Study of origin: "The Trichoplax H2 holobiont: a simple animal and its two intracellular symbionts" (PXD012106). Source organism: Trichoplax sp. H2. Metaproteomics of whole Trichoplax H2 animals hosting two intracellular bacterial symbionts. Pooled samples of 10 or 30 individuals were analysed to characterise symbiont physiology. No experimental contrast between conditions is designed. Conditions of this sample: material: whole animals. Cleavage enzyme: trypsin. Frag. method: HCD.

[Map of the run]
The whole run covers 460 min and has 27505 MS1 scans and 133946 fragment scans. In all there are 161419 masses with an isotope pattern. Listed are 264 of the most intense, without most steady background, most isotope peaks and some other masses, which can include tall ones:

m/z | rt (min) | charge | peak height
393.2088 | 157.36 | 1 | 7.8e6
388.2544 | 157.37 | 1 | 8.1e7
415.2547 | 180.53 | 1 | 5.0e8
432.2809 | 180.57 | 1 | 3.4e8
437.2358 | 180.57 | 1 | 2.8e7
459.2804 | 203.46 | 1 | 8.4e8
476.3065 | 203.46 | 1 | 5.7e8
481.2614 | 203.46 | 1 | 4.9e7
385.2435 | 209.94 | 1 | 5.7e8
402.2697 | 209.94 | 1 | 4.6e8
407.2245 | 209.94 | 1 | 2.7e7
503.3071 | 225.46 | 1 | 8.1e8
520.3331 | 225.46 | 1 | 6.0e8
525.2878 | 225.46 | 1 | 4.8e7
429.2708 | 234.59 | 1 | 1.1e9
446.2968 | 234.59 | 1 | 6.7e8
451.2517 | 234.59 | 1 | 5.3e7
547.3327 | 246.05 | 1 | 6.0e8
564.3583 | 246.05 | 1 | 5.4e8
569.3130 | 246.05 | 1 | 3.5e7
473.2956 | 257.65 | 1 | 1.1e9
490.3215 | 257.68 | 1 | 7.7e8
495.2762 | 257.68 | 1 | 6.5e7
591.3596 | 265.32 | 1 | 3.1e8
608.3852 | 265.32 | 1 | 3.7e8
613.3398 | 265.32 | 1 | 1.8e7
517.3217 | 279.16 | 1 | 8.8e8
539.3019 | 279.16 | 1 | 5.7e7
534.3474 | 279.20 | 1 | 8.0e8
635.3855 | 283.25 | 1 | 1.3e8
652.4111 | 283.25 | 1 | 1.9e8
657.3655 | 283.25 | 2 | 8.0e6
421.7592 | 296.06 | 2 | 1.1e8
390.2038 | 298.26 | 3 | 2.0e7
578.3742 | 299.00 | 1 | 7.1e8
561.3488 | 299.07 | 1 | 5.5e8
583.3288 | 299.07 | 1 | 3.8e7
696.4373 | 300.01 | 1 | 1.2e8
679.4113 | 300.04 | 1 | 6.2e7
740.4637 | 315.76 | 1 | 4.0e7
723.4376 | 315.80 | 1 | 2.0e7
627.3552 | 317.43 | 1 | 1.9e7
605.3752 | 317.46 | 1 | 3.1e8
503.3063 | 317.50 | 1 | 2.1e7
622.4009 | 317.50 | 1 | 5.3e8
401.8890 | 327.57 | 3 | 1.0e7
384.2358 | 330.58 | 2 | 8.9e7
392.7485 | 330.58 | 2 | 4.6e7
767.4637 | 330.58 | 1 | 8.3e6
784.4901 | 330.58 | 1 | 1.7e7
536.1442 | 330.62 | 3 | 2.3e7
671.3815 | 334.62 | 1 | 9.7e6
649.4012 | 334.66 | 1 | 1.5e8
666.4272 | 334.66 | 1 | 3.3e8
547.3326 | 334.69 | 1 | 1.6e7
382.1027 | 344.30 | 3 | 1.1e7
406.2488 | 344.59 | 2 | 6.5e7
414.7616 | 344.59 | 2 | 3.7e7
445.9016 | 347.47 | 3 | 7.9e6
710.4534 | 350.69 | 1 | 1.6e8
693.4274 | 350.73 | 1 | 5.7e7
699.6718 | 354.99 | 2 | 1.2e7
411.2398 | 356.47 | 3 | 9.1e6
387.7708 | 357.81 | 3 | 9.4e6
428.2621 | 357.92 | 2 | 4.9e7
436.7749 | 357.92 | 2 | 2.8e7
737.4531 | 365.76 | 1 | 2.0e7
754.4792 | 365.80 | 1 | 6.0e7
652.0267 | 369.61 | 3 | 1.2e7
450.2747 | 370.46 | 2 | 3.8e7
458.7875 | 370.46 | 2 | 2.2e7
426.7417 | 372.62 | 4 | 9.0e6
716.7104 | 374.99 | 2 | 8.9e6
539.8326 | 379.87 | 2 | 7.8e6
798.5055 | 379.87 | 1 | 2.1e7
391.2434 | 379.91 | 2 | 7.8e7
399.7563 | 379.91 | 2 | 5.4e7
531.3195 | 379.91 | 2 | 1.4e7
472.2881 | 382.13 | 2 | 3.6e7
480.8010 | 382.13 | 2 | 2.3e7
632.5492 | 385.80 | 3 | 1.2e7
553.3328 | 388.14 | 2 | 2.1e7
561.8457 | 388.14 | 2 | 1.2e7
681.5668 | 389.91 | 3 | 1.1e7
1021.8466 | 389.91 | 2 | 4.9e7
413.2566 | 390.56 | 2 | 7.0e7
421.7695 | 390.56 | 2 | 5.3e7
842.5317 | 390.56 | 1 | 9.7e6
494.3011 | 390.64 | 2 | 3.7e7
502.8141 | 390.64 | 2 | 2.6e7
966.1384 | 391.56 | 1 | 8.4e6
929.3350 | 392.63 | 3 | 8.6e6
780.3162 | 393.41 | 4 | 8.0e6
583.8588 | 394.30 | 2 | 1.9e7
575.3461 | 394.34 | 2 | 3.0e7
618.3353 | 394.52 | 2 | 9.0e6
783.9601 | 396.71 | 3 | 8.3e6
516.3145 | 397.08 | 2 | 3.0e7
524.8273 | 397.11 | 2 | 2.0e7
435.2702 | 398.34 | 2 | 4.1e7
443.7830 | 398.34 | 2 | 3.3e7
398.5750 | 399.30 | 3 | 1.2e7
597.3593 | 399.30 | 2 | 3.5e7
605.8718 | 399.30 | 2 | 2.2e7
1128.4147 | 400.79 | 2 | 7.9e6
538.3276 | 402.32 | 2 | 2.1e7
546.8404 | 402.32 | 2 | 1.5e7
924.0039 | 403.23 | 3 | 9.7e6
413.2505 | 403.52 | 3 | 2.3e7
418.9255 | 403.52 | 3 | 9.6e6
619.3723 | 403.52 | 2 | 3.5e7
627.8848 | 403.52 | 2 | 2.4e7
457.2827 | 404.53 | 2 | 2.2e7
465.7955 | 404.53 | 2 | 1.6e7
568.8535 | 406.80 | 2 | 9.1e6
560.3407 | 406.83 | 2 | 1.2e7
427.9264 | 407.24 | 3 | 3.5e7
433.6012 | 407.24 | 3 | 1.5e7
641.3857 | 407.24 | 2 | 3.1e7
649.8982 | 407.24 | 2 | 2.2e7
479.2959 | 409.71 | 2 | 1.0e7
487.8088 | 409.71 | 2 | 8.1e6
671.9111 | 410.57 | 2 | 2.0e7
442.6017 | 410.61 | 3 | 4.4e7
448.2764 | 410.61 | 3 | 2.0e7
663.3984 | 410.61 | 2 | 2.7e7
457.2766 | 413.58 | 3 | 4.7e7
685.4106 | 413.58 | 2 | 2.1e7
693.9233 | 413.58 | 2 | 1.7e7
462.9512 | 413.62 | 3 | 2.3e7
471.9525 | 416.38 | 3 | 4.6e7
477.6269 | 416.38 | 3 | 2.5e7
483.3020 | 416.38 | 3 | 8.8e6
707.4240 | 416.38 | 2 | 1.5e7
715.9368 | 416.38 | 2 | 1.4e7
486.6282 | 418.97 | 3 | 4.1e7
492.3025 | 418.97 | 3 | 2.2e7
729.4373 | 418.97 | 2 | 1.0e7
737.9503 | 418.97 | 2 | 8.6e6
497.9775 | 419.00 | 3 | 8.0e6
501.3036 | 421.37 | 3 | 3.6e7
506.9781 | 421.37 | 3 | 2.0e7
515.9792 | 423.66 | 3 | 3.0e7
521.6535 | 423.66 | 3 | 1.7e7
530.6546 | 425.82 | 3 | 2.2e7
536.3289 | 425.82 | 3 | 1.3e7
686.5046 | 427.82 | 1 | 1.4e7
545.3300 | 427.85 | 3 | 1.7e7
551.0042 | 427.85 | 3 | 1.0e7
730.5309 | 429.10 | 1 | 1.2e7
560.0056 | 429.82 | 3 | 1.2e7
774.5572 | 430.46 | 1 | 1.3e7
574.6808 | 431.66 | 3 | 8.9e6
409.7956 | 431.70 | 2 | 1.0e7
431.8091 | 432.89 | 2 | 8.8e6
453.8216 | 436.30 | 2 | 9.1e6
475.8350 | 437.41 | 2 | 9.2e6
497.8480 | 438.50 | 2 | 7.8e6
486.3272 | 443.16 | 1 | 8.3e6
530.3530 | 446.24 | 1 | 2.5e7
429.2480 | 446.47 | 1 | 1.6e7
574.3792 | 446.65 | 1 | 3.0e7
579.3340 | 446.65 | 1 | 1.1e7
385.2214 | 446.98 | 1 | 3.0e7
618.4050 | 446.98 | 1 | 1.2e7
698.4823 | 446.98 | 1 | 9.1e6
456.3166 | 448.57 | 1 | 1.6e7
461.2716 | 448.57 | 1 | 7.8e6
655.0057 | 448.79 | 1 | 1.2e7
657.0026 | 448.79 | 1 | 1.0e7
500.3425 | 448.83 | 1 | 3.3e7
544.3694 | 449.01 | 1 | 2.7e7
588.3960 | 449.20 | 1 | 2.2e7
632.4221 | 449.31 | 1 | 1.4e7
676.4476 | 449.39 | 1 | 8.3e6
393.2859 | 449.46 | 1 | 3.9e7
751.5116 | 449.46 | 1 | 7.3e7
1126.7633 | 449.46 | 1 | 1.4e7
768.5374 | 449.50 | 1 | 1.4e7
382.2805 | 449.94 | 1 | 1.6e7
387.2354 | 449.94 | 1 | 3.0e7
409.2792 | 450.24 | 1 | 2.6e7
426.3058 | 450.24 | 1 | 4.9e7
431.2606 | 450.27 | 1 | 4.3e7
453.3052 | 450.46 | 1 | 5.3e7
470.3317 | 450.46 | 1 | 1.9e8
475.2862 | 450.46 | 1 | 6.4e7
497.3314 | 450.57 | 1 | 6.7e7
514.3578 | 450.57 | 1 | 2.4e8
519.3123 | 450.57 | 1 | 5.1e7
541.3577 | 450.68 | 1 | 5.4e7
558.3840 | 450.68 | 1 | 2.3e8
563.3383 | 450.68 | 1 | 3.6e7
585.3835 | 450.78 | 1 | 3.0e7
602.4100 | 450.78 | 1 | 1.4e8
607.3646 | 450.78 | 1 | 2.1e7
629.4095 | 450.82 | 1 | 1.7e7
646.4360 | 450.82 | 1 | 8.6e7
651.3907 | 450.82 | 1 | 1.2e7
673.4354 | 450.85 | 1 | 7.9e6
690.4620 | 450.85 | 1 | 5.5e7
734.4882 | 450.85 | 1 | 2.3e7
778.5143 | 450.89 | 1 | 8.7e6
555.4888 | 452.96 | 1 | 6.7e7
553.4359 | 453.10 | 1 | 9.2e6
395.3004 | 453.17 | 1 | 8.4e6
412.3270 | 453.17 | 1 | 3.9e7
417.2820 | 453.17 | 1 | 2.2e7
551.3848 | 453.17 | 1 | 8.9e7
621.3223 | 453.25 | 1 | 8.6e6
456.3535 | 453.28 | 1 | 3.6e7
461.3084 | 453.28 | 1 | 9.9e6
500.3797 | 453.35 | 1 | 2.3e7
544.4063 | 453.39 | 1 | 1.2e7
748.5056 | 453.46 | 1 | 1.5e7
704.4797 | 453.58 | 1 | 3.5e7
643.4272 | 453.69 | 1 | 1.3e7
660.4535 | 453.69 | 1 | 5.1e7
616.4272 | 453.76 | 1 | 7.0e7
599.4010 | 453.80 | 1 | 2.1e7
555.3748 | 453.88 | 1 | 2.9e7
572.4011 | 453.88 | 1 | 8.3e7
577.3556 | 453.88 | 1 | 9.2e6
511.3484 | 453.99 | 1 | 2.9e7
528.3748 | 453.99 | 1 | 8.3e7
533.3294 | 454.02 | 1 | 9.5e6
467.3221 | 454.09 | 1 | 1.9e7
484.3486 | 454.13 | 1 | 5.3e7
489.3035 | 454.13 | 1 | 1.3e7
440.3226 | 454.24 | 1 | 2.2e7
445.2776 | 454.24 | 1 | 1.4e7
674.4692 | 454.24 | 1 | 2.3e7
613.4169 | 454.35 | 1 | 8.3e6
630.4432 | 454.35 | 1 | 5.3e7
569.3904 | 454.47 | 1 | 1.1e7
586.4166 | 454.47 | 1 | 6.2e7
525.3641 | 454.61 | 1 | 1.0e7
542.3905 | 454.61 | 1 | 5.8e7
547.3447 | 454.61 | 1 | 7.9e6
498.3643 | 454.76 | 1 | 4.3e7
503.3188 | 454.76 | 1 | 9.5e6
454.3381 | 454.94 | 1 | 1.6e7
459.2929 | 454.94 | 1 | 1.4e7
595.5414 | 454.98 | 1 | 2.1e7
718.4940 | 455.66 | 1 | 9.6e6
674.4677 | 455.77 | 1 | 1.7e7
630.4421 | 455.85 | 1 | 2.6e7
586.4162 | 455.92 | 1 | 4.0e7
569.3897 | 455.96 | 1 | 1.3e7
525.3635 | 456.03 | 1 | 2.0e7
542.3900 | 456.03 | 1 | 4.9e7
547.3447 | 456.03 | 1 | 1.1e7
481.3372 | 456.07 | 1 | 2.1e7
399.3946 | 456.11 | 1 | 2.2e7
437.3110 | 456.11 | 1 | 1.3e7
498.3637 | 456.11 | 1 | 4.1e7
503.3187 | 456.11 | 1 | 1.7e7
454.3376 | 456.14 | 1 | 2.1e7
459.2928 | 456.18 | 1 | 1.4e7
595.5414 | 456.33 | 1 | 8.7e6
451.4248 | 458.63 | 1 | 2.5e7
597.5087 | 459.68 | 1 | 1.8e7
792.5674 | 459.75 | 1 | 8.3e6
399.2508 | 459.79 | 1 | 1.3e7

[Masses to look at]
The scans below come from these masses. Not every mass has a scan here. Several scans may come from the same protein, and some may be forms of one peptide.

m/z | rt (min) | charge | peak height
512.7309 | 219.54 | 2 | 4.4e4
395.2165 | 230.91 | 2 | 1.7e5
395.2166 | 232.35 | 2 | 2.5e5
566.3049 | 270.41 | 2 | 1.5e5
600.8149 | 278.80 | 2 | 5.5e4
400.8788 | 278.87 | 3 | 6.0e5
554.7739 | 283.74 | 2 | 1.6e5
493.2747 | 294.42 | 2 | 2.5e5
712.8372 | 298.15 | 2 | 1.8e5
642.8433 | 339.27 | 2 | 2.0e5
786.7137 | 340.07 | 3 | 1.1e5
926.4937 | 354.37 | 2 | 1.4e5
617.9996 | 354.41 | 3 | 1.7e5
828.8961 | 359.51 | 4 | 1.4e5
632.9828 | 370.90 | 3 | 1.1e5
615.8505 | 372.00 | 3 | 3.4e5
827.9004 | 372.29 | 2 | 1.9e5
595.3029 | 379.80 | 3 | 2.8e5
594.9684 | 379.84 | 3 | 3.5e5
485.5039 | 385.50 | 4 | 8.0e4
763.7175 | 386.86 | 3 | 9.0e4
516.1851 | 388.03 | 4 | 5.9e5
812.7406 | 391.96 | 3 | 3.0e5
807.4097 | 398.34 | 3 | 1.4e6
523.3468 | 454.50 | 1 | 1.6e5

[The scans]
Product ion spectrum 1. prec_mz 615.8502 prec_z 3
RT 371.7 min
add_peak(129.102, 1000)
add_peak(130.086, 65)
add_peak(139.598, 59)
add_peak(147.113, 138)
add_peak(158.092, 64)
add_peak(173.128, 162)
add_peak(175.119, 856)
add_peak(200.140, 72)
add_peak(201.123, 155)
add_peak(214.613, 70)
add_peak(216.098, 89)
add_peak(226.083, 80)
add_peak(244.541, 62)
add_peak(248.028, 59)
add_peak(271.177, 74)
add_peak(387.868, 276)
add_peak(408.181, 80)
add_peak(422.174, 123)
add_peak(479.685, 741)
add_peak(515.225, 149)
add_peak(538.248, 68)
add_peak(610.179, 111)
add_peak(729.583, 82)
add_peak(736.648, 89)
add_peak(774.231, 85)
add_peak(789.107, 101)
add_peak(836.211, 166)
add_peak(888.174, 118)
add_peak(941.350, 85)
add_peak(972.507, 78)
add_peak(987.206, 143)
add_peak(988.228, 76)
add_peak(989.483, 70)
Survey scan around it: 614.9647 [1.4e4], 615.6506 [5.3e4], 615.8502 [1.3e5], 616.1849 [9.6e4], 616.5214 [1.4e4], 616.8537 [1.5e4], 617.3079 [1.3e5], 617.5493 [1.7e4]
Likeliest peptide: none found

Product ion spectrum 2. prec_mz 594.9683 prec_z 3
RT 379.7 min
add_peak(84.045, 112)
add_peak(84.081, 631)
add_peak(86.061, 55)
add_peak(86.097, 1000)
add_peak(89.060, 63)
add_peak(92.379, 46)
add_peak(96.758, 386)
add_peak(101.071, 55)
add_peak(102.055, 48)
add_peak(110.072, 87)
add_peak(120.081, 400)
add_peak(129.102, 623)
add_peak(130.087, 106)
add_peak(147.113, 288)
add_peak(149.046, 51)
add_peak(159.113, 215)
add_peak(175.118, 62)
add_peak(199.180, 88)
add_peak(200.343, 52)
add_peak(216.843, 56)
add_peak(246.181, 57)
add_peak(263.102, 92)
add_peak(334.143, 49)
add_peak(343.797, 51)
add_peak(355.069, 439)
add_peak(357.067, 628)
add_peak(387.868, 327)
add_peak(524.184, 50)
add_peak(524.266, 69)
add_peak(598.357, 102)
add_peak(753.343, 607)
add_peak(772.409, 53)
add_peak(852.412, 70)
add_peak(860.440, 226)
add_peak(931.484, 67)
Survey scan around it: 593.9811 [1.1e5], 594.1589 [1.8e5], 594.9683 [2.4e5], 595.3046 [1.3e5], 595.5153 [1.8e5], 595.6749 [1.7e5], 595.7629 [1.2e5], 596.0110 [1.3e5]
Likeliest peptide: KGVDVVFDAVGGDTFEK, probability 90%
Protein: Enoyl reductase (ER) domain-containing protein (TRIADDRAFT_52177, B3RLZ4, Trichoplax adhaerens)
Labelled peaks:
84.081,K-NH3 immonium
129.102,y1-H2O
753.343,y7
120.081,F immonium
147.113,y1
860.440,b8
84.045,E-H2O immonium
130.087,y1-NH3
598.357,b6
852.412,y8
524.266,y4
931.484,b9
334.143,FDA internal
102.055,E immonium

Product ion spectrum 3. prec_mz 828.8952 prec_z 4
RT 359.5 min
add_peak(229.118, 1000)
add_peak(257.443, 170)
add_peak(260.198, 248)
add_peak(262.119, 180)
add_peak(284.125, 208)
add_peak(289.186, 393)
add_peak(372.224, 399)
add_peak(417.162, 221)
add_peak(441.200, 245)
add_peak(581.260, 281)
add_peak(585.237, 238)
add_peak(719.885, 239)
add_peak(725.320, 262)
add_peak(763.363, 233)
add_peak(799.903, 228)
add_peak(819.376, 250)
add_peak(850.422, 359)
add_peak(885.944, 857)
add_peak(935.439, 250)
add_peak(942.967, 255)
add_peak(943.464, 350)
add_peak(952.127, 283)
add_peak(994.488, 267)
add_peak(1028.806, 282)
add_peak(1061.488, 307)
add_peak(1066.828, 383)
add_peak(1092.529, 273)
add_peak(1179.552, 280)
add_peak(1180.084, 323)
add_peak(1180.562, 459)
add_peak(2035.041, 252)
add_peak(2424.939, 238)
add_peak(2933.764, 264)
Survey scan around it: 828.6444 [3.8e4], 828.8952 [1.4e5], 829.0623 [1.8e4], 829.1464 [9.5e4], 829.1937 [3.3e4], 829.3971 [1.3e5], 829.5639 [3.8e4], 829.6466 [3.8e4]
Likeliest peptide: IDTEAANHTPEFTNATC(cam)TEQAHQQTLIAAK via the M+1 peak, probability 80% or IDTEAANHTPEFTN(deam)ATC(cam)TEQAHQQTLIAAK, probability 5%
Either deamidation, or the instrument picked a heavier isotope.
Protein: Peptidase M20 domain-containing protein 2 (TRIADDRAFT_18544, B3RLE4, Trichoplax adhaerens)
Labelled peaks for the leading candidate:
229.118,b2
885.944,y16^2+
289.186,y3
1066.828,y29^3+
850.422,y15^2+
943.464,y17^2+ isotope
581.260,b11-H2O^2+
942.967,y17^2+
441.200,b4-H2O
719.885,y13^2+
799.903,y14^2+
417.162,DTEA internal

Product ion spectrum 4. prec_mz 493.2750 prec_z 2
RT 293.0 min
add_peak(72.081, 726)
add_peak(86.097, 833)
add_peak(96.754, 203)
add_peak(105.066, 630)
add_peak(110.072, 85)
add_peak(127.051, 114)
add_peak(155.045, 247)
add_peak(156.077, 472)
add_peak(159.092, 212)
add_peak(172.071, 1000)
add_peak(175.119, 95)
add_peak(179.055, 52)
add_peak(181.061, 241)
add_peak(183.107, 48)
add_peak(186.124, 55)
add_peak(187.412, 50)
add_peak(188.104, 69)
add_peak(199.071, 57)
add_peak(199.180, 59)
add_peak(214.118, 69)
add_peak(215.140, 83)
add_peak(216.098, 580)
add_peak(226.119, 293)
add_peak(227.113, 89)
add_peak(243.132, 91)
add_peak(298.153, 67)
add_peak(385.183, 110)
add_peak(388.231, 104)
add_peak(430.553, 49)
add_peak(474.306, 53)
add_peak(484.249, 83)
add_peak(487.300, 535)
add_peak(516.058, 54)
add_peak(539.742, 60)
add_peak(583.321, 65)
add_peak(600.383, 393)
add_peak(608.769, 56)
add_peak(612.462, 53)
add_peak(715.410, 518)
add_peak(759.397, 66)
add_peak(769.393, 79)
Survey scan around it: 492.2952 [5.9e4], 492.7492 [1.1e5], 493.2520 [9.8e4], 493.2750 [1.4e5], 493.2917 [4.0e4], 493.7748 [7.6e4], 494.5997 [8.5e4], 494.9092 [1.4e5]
Likeliest peptide: GNVDIVNVR, probability 99%
Protein: Lysosome-associated membrane glycoprotein 1 (TRIADDRAFT_51428, B3RJ67, Trichoplax adhaerens)
Labelled peaks:
172.071,b2
86.097,L/I immonium
72.081,V immonium
487.300,y4
715.410,y6
600.383,y5
155.045,b2-NH3
388.231,y3
175.119,y1
214.118,NV internal
186.124,NV-CO internal

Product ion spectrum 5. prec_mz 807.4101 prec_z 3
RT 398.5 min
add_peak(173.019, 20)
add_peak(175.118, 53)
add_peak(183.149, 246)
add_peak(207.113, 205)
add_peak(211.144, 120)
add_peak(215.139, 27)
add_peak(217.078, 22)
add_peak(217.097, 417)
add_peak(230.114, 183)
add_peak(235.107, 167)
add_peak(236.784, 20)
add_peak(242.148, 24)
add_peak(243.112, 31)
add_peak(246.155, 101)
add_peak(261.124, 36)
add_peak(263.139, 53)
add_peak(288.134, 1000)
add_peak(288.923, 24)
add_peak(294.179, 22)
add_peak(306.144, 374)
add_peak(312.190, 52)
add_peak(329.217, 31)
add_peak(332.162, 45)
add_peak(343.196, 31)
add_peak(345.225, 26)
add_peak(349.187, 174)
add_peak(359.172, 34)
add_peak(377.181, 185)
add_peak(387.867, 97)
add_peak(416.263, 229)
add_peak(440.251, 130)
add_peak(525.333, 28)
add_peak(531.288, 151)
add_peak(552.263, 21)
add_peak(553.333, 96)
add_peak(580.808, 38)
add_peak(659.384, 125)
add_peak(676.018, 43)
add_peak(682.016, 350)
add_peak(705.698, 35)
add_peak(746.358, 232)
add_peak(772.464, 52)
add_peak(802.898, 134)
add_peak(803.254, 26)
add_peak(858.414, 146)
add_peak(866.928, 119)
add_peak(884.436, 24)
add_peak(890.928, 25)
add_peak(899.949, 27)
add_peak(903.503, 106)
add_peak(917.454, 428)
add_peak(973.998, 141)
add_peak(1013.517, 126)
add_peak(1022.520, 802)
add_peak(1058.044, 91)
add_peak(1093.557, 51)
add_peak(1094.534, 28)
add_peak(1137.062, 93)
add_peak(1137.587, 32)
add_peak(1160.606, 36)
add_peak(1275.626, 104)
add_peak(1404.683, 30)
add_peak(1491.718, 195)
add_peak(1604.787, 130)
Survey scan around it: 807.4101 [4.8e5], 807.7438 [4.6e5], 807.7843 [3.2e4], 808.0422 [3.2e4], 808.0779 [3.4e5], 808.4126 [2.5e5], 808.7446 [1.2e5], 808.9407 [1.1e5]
Likeliest peptide: FSAAPLTQLSEDEQMLKDAVAR, probability 99%
Protein: Short/branched chain specific acyl-CoA dehydrogenase, mitochondrial (TRIADDRAFT_19851, B3RK82, Trichoplax adhaerens)
Labelled peaks:
288.134,b3-H2O
1022.520,y18^2+
917.454,y16^2+
217.097,b2-H2O
306.144,b3
183.149,PL-CO internal
746.358,y13^2+
416.263,y4
207.113,a2
1491.718,y13
377.181,b4
230.114,TQ internal
349.187,a4
235.107,b2
531.288,y5
858.414,y15-NH3^2+
973.998,y17^2+
802.898,y14^2+
1604.787,y14
440.251,PLTQ internal
1013.517,y18-H2O^2+
659.384,y6
211.144,PL internal
866.928,y15^2+
903.503,y8
1275.626,y11
246.155,y2
553.333,PLTQL internal
1137.062,y21^2+
1058.044,y19^2+
175.118,y1
312.190,PLT internal
772.464,y7
1093.557,y20^2+
580.808,y10^2+
1160.606,y10
705.698,y19^3+
359.172,b4-H2O
343.196,LTQ internal
1404.683,y12
215.139,LT internal
345.225,y3
242.148,QL internal
294.179,PLT-H2O internal

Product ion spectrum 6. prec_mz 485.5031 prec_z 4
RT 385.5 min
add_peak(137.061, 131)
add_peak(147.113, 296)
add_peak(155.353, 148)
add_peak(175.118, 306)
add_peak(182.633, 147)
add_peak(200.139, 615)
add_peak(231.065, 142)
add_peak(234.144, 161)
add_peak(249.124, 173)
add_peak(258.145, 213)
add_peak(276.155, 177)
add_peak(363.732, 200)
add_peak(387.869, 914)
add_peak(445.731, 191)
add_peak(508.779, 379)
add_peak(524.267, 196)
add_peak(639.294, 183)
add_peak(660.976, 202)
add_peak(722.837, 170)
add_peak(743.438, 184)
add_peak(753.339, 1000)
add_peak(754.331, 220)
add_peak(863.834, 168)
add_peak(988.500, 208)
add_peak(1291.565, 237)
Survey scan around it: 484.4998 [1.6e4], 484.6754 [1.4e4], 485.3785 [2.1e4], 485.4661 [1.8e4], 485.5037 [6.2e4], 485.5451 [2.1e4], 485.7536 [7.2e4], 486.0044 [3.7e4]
Compared with scan 2, the neutral mass is about 156.10 Da heavier. Recurring here: scan 2's y1, y4 and y7.
Likeliest peptide: RKGVDVVFDAVGGDTFEK, probability 90%
Protein: Enoyl reductase (ER) domain-containing protein (TRIADDRAFT_52177, B3RLZ4, Trichoplax adhaerens)
Labelled peaks:
753.339,y7
508.779,b9^2+
147.113,y1
258.145,y2-H2O
524.267,y4
639.294,y5
276.155,y2

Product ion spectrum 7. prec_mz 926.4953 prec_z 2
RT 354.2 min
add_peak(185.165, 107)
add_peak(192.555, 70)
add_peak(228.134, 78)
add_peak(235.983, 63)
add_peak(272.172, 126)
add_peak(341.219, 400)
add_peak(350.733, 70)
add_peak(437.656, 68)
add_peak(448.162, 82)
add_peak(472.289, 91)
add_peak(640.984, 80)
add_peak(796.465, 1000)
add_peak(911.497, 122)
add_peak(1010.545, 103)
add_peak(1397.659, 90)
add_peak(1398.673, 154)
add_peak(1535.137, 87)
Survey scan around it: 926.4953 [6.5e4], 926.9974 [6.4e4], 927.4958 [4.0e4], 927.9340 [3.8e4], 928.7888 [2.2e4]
Likeliest peptide: IVQLSDDAVDPNISLPR, probability 90%
Protein: Agrin (TRIADDRAFT_57635, B3S003, Trichoplax adhaerens)
Labelled peaks:
796.465,y7
341.219,b3
1398.673,y13
272.172,y2
911.497,y8
185.165,a2
1010.545,y9
472.289,y4
228.134,VQ internal

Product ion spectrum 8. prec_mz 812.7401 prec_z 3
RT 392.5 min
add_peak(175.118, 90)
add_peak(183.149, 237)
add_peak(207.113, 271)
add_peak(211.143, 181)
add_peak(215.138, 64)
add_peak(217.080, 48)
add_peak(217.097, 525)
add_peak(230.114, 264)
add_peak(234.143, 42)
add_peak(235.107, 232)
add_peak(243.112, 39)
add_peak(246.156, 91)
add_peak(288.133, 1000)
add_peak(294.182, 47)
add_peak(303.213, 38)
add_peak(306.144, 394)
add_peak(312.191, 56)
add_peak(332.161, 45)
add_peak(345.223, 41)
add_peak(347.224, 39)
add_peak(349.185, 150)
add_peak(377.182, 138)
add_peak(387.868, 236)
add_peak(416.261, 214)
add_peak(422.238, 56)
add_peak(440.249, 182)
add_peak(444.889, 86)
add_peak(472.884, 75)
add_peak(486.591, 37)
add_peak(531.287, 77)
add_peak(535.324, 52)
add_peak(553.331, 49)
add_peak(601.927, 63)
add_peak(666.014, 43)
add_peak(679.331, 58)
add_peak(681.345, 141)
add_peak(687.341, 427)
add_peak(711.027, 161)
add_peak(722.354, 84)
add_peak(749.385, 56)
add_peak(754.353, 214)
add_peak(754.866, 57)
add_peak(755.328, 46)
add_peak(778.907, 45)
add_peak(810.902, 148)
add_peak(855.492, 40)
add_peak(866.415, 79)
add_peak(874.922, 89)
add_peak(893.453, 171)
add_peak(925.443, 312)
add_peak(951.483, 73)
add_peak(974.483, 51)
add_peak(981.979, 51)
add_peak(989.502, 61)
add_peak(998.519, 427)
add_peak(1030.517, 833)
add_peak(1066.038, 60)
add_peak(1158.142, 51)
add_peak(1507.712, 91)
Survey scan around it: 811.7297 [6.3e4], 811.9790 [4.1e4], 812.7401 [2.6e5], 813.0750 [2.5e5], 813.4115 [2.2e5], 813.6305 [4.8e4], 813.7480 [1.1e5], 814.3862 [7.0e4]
Compared with scan 5, the neutral mass is about 15.99 Da heavier. Shared peaks include scan 5's b2, b3, b4, y1, y2, y3, y4 and y5. Moved by the same mass, divided by the ion's charge: that scan's y13 to 1507.712, y13^2+ to 754.353, y14^2+ to 810.902, y15^2+ to 874.922, y16^2+ to 925.443.
Likeliest peptide: FSAAPLTQLSEDEQM(ox)LKDAVAR, probability 99%
Protein: Short/branched chain specific acyl-CoA dehydrogenase, mitochondrial (TRIADDRAFT_19851, B3RK82, Trichoplax adhaerens)
Labelled peaks:
288.133,b3-H2O
1030.517,y18^2+
217.097,b2-H2O
998.519,b10-H2O
306.144,b3
925.443,y16^2+
207.113,a2
230.114,TQ internal
183.149,PL-CO internal
235.107,b2
754.353,y13^2+
416.261,y4
440.249,PLTQ internal
211.143,PL internal
893.453,y16-CH4SO^2+
711.027,y19^3+
349.185,a4
810.902,y14^2+
377.182,b4
246.156,y2
1507.712,y13
175.118,y1
874.922,y15^2+
722.354,y13-CH4SO^2+
866.415,y15-NH3^2+
531.287,y5
215.138,LT internal
1066.038,y19^2+
312.191,PLT internal
981.979,y17^2+
553.331,PLTQL internal
217.080,SE internal
294.182,PLT-H2O internal
345.223,y3

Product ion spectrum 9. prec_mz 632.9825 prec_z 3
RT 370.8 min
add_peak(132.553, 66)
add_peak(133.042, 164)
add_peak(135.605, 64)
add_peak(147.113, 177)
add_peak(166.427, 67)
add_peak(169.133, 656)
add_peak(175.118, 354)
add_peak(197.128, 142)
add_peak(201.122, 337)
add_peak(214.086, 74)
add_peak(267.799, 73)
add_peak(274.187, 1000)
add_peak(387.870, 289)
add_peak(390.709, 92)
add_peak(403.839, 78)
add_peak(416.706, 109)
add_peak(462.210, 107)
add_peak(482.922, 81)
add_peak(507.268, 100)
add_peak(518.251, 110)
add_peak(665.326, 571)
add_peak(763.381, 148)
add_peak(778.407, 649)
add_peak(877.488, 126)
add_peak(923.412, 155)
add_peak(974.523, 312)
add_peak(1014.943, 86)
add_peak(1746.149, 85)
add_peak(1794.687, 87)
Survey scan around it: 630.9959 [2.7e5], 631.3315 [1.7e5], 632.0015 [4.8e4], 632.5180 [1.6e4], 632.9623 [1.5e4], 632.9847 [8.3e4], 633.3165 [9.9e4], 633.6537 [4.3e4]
Likeliest peptide: LGQHAAANC(cam)PVIFEDVR, probability 99%
Protein: Short/branched chain specific acyl-CoA dehydrogenase, mitochondrial (TRIADDRAFT_19851, B3RK82, Trichoplax adhaerens)
Labelled peaks:
274.187,y2
169.133,PV-CO internal
778.407,y6
665.326,y5
175.118,y1
974.523,y8
133.042,C(cam) immonium
923.412,b9
763.381,b8
197.128,PV internal
877.488,y7
518.251,y4
462.210,b9^2+
507.268,b5

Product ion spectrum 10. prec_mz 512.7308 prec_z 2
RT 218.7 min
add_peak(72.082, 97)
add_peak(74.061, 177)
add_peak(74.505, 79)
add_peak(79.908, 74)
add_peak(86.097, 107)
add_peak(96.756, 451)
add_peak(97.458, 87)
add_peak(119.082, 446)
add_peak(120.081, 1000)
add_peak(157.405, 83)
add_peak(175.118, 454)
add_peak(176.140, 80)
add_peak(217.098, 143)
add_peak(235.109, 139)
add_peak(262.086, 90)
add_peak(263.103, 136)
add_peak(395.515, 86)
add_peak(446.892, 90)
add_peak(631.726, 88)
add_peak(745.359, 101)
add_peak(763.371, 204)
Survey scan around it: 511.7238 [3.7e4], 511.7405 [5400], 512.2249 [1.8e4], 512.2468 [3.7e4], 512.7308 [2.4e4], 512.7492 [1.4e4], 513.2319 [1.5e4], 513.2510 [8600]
Likeliest peptide: TC(cam)SEIVC(cam)R, probability 85%
Protein: Agrin (TRIADDRAFT_57635, B3S003, Trichoplax adhaerens)
Labelled peaks:
175.118,y1
763.371,y6
74.061,a1
86.097,L/I immonium
745.359,y6-H2O
72.082,V immonium
262.086,b2

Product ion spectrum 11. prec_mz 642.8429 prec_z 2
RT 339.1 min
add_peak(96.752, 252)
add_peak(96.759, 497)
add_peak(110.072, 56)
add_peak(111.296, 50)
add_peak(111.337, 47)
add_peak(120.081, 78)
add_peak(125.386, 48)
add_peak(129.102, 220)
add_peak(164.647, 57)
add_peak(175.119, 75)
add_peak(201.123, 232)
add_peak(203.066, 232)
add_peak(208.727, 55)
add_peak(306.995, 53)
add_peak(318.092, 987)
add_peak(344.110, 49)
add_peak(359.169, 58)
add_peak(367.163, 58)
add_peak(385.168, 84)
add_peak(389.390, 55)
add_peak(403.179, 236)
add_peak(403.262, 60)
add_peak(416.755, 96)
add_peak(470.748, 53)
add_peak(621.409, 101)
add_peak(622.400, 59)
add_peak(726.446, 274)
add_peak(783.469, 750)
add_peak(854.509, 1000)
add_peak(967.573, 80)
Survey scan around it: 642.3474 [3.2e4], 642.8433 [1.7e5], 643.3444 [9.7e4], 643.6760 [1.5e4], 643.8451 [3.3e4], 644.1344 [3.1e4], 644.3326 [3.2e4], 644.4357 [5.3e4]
Likeliest peptide: SDDIAGPIEIVR, probability 99%
Protein: Exportin-2 (TRIADDRAFT_29181, B3S4T6, Trichoplax adhaerens)
Labelled peaks:
854.509,y8
318.092,b3
783.469,y7
726.446,y6
203.066,b2
175.119,y1

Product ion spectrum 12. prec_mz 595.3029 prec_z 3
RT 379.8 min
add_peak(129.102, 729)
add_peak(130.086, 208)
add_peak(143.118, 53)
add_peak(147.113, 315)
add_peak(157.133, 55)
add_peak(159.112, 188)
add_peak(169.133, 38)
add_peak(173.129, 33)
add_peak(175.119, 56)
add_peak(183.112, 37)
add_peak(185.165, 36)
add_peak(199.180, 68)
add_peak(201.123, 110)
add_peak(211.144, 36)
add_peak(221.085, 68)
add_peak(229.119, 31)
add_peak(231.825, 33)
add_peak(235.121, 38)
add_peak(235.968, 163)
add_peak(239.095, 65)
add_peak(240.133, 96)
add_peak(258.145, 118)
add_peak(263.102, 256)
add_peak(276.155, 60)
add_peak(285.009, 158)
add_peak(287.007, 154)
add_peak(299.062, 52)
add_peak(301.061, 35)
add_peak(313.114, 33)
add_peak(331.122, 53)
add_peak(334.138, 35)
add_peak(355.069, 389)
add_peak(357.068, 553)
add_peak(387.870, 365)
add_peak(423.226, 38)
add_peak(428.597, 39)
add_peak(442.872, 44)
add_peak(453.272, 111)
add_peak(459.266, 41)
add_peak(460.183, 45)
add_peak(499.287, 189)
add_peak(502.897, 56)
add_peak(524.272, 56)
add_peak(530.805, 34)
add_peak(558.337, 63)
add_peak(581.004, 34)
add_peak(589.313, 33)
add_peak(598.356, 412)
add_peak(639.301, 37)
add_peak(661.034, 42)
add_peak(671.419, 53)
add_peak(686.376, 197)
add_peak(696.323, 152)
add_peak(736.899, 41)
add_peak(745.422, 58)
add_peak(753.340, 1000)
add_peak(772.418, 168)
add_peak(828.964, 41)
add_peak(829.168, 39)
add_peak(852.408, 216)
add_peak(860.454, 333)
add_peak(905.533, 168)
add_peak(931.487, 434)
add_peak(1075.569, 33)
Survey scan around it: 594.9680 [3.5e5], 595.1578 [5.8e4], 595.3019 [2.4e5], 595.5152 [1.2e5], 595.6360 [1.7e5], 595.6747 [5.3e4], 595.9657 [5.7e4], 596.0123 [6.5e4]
Likeliest peptide: KGVDVVFDAVGGDTFEK via the M+1 peak, probability 99%
Protein: Enoyl reductase (ER) domain-containing protein (TRIADDRAFT_52177, B3RLZ4, Trichoplax adhaerens)
Labelled peaks:
753.340,y7
129.102,y1-H2O
931.487,b9
598.356,b6
860.454,b8
147.113,y1
263.102,FD internal
852.408,y8
130.086,y1-NH3
499.287,b5
696.323,y6
258.145,y2-H2O
276.155,y2
745.422,b7
524.272,y4
331.122,GGDT internal
423.226,y3
639.301,y5
334.138,FDA internal

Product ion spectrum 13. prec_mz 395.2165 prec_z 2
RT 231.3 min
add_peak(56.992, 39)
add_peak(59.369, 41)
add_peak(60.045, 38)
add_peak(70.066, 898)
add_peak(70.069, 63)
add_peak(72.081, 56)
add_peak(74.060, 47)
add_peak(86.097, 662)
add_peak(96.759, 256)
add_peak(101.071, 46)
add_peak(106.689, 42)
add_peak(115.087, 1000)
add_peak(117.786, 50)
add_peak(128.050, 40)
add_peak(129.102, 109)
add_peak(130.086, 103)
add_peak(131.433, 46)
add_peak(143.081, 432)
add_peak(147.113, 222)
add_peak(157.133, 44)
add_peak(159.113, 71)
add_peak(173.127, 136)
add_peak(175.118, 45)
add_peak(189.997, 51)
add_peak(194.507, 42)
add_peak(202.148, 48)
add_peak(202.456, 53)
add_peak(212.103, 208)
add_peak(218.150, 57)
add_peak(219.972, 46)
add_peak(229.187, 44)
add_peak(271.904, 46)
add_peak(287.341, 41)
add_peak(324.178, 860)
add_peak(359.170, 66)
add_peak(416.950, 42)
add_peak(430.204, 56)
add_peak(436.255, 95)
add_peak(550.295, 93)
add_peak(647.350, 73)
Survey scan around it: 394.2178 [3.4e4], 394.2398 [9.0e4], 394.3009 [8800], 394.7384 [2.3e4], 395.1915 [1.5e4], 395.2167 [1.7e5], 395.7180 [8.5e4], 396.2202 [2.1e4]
Likeliest peptide: AAPNFAAK, probability 95%
Protein: thioredoxin-dependent peroxiredoxin (TRIADDRAFT_27372, B3S1P8, Trichoplax adhaerens)
Labelled peaks:
115.087,a2
70.066,P immonium
324.178,y6^2+
143.081,b2
147.113,y1
212.103,PN internal
129.102,y1-H2O
130.086,y1-NH3
436.255,y4
550.295,y5
647.350,y6
359.170,PNF internal
218.150,y2

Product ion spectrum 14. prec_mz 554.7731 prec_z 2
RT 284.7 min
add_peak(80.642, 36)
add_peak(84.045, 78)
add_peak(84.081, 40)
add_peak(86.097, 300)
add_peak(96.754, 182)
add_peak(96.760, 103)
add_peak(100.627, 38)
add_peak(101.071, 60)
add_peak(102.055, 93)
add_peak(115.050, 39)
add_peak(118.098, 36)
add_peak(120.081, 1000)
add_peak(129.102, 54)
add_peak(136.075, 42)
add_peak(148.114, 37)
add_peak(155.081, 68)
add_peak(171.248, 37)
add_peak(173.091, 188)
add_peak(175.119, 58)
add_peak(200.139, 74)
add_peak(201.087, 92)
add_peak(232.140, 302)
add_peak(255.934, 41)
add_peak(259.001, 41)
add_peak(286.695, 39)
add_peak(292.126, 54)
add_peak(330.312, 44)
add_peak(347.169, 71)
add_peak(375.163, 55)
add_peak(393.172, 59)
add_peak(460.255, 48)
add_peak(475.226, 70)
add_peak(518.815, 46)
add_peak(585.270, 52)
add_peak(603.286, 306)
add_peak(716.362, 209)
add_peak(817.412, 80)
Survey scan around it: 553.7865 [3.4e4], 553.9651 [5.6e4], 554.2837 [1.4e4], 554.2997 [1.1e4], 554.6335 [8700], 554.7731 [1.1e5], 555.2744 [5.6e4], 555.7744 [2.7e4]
Likeliest peptide: SGFTLQQDGR, probability 99%
Protein: EGF-like domain-containing protein (TRIADDRAFT_9204, B3SD50, Trichoplax adhaerens)
Labelled peaks:
120.081,F immonium
603.286,y5
232.140,y2
86.097,L/I immonium
716.362,y6
817.412,y7
84.045,Q-NH3 immonium
347.169,y3
475.226,y4
101.071,Q immonium
393.172,b4
175.119,y1
375.163,b4-H2O
292.126,b3
585.270,y5-H2O

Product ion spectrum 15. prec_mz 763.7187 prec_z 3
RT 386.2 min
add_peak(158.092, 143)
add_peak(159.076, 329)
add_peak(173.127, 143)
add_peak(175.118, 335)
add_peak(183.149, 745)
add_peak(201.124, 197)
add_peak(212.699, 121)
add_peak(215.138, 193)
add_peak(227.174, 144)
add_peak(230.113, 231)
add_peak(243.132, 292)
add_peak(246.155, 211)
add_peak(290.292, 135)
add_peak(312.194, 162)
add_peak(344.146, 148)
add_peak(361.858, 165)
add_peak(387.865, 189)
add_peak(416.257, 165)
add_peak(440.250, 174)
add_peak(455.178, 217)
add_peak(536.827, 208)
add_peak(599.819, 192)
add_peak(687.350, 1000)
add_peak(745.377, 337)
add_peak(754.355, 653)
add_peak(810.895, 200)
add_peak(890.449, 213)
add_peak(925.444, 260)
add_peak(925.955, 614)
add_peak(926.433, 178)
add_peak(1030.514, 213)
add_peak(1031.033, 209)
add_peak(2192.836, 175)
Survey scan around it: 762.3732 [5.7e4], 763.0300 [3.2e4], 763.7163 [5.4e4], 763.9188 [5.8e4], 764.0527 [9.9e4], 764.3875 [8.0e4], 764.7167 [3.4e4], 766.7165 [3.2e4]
Compared with scan 8, the neutral mass is about 147.06 Da lighter. The peaks in common include scan 8's y1, y2, y4, y13^2+, y14^2+, y16^2+ and y18^2+. Moved by the same mass: that scan's b3 to 159.076 (b2 here), b4 to 230.113 (b3 here).
Likeliest peptide: SAAPLTQLSEDEQM(ox)LKDAVAR, probability 90%
Protein: Short/branched chain specific acyl-CoA dehydrogenase, mitochondrial (TRIADDRAFT_19851, B3RK82, Trichoplax adhaerens)
Labelled peaks:
687.350,y18^3+
754.355,y13^2+
175.118,y1
159.076,b2
925.444,y16^2+
230.113,b3
1030.514,y18^2+
246.155,y2
810.895,y14^2+
440.250,b5
416.257,y4
158.092,y1-NH3

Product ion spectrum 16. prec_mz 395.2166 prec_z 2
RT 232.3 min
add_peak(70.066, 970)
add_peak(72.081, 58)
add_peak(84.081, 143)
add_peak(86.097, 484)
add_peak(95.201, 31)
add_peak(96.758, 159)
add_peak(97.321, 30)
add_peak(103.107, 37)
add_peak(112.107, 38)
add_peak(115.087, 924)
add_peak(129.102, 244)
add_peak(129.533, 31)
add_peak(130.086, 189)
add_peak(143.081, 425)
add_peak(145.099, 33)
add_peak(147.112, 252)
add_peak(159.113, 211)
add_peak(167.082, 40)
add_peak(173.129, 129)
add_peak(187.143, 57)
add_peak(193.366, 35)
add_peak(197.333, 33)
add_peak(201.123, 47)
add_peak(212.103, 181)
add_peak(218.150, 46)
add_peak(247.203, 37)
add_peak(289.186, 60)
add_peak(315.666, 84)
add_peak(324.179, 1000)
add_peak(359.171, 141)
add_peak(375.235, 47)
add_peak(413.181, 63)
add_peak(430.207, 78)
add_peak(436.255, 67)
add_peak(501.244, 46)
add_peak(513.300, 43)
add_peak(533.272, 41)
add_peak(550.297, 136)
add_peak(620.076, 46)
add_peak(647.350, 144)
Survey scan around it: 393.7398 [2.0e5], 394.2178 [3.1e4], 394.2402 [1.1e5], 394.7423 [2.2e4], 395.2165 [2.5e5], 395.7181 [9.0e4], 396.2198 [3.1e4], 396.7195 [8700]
The same precursor as scan 13. Shared peaks include scan 13's b2, y1, y2, y4, y5, y6 and y6^2+.
Likeliest peptide: AAPNFAAK, probability 99%
Protein: thioredoxin-dependent peroxiredoxin (TRIADDRAFT_27372, B3S1P8, Trichoplax adhaerens)
Labelled peaks:
324.179,y6^2+
70.066,P immonium
115.087,a2
143.081,b2
147.112,y1
129.102,y1-H2O
130.086,y1-NH3
212.103,PN internal
647.350,y6
84.081,K-NH3 immonium
359.171,PNF internal
550.297,y5
315.666,y6-NH3^2+
430.207,APNF internal
436.255,y4
289.186,y3
201.123,y2-NH3
501.244,b5
218.150,y2
533.272,y5-NH3

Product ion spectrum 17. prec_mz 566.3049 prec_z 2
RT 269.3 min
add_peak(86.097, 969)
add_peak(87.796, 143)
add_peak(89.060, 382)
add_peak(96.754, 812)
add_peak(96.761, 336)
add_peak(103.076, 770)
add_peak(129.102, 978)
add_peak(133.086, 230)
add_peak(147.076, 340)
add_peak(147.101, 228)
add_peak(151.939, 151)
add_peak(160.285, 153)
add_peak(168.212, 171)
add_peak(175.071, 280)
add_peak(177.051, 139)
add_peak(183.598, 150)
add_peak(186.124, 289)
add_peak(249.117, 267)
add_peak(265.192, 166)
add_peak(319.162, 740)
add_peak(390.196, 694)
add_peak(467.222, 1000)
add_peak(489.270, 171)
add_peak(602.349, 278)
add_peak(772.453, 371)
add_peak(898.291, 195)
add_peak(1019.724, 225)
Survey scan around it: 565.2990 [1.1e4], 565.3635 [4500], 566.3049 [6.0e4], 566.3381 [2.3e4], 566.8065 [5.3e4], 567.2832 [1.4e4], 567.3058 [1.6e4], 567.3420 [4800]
Likeliest peptide: SSGQGILVAGKD, probability 99%
Protein: Prefoldin subunit 2 (TRIADDRAFT_19142, B3RIW4, Trichoplax adhaerens)
Labelled peaks:
86.097,L/I immonium
319.162,y3
390.196,y4
772.453,y8
147.076,a2
175.071,b2
602.349,y6
489.270,y5

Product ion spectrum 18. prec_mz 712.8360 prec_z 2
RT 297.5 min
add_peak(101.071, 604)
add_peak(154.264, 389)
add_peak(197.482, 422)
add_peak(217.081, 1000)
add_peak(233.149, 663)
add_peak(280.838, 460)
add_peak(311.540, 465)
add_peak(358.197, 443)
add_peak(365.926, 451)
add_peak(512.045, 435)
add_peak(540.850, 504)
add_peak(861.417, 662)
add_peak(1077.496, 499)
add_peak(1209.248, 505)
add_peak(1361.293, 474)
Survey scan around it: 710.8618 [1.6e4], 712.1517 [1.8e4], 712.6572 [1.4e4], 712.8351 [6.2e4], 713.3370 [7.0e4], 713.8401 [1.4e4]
Likeliest peptide: GLQPHGDVGSEDTL, probability 60%
Protein: U6 snRNA-associated Sm-like protein LSm1 (LSM1, B3S3F7, Trichoplax adhaerens), if the peptide is right
Labelled peaks:
233.149,y2
861.417,b9
101.071,Q immonium
1077.496,b11

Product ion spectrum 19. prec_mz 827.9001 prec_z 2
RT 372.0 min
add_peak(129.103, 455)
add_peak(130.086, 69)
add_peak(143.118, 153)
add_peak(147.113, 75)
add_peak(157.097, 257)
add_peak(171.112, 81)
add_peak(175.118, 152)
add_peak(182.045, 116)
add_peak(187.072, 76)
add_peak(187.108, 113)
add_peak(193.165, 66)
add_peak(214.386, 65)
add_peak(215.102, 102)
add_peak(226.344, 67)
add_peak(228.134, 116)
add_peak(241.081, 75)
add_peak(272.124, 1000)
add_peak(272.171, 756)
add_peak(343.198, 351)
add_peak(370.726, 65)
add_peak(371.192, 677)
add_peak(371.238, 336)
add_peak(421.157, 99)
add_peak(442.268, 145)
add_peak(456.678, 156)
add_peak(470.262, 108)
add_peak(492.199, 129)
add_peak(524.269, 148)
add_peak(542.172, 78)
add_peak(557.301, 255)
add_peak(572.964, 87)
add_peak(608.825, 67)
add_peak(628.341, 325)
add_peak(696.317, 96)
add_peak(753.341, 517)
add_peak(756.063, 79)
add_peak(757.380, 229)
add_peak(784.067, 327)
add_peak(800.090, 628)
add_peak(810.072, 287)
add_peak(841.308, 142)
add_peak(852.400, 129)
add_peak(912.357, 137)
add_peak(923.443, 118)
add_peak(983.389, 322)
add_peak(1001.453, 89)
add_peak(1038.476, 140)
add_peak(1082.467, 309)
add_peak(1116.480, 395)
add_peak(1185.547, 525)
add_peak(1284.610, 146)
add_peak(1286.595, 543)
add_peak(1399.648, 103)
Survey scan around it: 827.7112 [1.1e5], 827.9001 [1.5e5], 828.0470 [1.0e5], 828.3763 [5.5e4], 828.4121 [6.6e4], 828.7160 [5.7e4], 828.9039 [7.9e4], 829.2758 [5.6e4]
Relative to scan 2, this peptide measures about 128.10 Da lighter. Shared peaks include that scan's y1, y4, y7 and y8. Shifted by that mass: scan 2's b6 to 470.262 (b5 here).
Likeliest peptide: GVDVVFDAVGGDTFEK, probability 99%
Protein: Enoyl reductase (ER) domain-containing protein (TRIADDRAFT_52177, B3RLZ4, Trichoplax adhaerens)
Labelled peaks:
272.124,b3
371.192,b4
1185.547,y11
753.341,y7
129.103,a2
343.198,a4
157.097,b2
524.269,y4
1284.610,y12
442.268,a5
1038.476,y10
852.400,y8
923.443,y9
228.134,AVG internal
470.262,b5
696.317,y6
147.113,y1
130.086,y1-NH3
Another precursor seems to contribute: C(cam)HEDIADAAVIGIDDEEAGEVPR (3+), giving y1 175.118, y2 272.171, y3 371.238, y5 557.301, y6 628.341, y7 757.380, b7 841.308, b9 983.389, y9 1001.453, y10 1116.480

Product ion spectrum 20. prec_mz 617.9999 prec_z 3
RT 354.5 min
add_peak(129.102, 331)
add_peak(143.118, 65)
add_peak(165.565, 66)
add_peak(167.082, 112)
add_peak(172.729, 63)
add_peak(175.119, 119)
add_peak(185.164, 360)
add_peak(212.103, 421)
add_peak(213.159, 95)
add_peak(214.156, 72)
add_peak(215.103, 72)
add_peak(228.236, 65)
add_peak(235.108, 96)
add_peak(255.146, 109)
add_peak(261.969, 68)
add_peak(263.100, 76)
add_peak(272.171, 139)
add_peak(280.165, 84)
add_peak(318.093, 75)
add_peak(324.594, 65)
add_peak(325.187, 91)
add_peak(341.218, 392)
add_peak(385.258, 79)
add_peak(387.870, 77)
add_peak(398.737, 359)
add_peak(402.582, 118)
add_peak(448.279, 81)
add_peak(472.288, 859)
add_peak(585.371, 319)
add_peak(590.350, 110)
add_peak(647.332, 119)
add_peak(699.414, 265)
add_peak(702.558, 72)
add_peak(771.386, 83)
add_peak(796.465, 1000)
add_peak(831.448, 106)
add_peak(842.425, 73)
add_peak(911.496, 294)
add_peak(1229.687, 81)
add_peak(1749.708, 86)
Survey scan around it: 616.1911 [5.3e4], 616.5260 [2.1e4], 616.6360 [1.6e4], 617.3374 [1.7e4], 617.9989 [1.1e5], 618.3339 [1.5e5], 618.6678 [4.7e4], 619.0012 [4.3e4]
Same neutral mass as scan 7, in a different charge state and at about the same time. Shared peaks include scan 7's b3, y2, y4, y7 and y8.
Likeliest peptide: IVQLSDDAVDPNISLPR, probability 99%
Protein: Agrin (TRIADDRAFT_57635, B3S003, Trichoplax adhaerens)
Labelled peaks:
796.465,y7
472.288,y4
212.103,PN internal
341.218,b3
185.164,a2
398.737,y7^2+
585.371,y5
911.496,y8
699.414,y6
272.171,y2
175.119,y1
255.146,y2-NH3
213.159,b2
325.187,PNI internal
771.386,b7
385.258,y3
318.093,SDD internal
842.425,b8
215.103,VD internal

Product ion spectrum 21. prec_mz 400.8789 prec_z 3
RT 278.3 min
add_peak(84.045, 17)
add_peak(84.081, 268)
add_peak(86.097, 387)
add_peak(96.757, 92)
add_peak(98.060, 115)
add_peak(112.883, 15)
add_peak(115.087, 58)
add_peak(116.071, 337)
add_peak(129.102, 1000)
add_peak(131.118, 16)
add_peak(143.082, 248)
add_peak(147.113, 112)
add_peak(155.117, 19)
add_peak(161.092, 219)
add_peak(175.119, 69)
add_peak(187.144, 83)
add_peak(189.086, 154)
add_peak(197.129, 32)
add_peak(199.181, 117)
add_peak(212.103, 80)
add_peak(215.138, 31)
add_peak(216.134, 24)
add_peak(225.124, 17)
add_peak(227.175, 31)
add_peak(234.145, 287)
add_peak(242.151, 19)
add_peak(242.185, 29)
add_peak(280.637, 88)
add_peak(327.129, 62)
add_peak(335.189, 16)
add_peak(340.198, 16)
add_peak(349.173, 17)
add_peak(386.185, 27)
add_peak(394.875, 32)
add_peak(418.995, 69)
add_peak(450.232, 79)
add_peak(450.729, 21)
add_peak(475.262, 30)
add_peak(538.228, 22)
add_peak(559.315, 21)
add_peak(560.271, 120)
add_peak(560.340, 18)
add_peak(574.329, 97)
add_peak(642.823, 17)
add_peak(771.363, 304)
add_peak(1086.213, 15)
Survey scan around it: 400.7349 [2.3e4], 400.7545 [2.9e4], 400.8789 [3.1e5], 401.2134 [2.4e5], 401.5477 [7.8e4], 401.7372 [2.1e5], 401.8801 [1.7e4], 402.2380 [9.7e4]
Likeliest peptide: STIKPNPNDSK, probability 99%
Protein: thioredoxin-dependent peroxiredoxin (TRIADDRAFT_27372, B3S1P8, Trichoplax adhaerens)
Labelled peaks:
129.102,y1-H2O
86.097,L/I immonium
771.363,y7
234.145,y2
84.081,K-NH3 immonium
161.092,a2
189.086,b2
560.271,y5
147.113,y1
280.637,y5^2+
450.232,y8^2+
327.129,PND internal
394.875,precursor-H2O^3+
386.185,y7^2+
216.134,y2-H2O
538.228,PNPND internal
349.173,y3
340.198,KPN internal

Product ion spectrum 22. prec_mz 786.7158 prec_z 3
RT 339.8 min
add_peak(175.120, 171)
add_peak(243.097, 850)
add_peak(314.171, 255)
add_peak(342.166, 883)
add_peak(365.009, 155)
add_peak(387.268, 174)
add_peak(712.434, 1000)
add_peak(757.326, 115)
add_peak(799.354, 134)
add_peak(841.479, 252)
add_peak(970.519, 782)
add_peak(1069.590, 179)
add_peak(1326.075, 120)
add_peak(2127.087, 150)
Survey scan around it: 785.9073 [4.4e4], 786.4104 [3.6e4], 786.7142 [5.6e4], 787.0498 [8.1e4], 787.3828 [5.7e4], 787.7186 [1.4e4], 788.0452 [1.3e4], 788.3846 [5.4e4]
Likeliest peptide: (ac)-AEVATNEETSNTVEEPLDLVR, probability 90%
Protein: U6 snRNA-associated Sm-like protein LSm3 (LSM3, B3RUU9, Trichoplax adhaerens)
Labelled peaks:
712.434,y6
342.166,b3
243.097,b2
970.519,y8
314.171,a3
841.479,y7
1069.590,y9
387.268,y3
175.120,y1
757.326,b7

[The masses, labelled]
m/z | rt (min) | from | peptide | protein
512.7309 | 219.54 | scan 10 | TC(cam)SEIVC(cam)R | Agrin (B3S003)
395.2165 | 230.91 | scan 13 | AAPNFAAK | thioredoxin-dependent peroxiredoxin (B3S1P8)
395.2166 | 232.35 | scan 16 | AAPNFAAK | thioredoxin-dependent peroxiredoxin (B3S1P8)
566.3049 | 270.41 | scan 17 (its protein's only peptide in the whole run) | SSGQGILVAGKD | Prefoldin subunit 2 (B3RIW4) (rests on one peptide)
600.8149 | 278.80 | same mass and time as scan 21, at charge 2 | STIKPNPNDSK | thioredoxin-dependent peroxiredoxin (B3S1P8)
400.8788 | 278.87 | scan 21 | STIKPNPNDSK | thioredoxin-dependent peroxiredoxin (B3S1P8)
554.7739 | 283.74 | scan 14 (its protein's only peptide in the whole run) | SGFTLQQDGR | EGF-like domain-containing protein (B3SD50) (rests on one peptide)
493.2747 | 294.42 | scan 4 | GNVDIVNVR | Lysosome-associated membrane glycoprotein 1 (B3RJ67)
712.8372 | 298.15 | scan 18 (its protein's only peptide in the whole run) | GLQPHGDVGSEDTL (uncertain) | LSM1, if the peptide is right (rests on one peptide)
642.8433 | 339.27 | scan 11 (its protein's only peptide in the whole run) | SDDIAGPIEIVR | Exportin-2 (B3S4T6) (rests on one peptide)
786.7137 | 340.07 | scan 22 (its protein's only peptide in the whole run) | (ac)-AEVATNEETSNTVEEPLDLVR | LSM3 (rests on one peptide)
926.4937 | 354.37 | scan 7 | IVQLSDDAVDPNISLPR | Agrin (B3S003)
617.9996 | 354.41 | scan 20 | IVQLSDDAVDPNISLPR | Agrin (B3S003)
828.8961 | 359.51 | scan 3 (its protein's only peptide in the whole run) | IDTEAANHTPEFTNATC(cam)TEQAHQQTLIAAK via the M+1 peak (uncertain) | Peptidase M20 domain-containing protein 2 (B3RLE4) (rests on one peptide)
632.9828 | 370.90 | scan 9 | LGQHAAANC(cam)PVIFEDVR | Short/branched chain specific acyl-CoA dehydrogenase, mitochondrial (B3RK82)
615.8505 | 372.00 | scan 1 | unlabelled | -
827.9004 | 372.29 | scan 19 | GVDVVFDAVGGDTFEK | Enoyl reductase (ER) domain-containing protein (B3RLZ4)
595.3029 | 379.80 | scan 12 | KGVDVVFDAVGGDTFEK via the M+1 peak | Enoyl reductase (ER) domain-containing protein (B3RLZ4)
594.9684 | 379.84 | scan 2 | KGVDVVFDAVGGDTFEK | Enoyl reductase (ER) domain-containing protein (B3RLZ4)
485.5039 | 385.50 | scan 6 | RKGVDVVFDAVGGDTFEK | Enoyl reductase (ER) domain-containing protein (B3RLZ4)
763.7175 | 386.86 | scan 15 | SAAPLTQLSEDEQM(ox)LKDAVAR | Short/branched chain specific acyl-CoA dehydrogenase, mitochondrial (B3RK82)
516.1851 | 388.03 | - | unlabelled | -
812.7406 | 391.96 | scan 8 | FSAAPLTQLSEDEQM(ox)LKDAVAR | Short/branched chain specific acyl-CoA dehydrogenase, mitochondrial (B3RK82)
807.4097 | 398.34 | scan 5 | FSAAPLTQLSEDEQMLKDAVAR | Short/branched chain specific acyl-CoA dehydrogenase, mitochondrial (B3RK82)
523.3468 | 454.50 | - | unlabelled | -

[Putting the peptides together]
- Scans 2, 6, 12 and 19: 3 peptides of Enoyl reductase (ER) domain-containing protein (TRIADDRAFT_52177, B3RLZ4, Trichoplax adhaerens). These scans cover residues 235-252 of its 336 residues.
- Scans 5, 8, 9 and 15: 3 peptides of Short/branched chain specific acyl-CoA dehydrogenase, mitochondrial (TRIADDRAFT_19851, B3RK82, Trichoplax adhaerens). These scans cover residues 8-29 and 212-228 of its 392 residues.
- Scans 7, 10 and 20: 2 peptides of Agrin (TRIADDRAFT_57635, B3S003, Trichoplax adhaerens). These scans cover residues 144-151 and 1538-1554 of its 1556 residues.
- Scans 13, 16 and 21: 2 peptides of thioredoxin-dependent peroxiredoxin (TRIADDRAFT_27372, B3S1P8, Trichoplax adhaerens). These scans cover residues 9-16 and 179-189 of its 195 residues.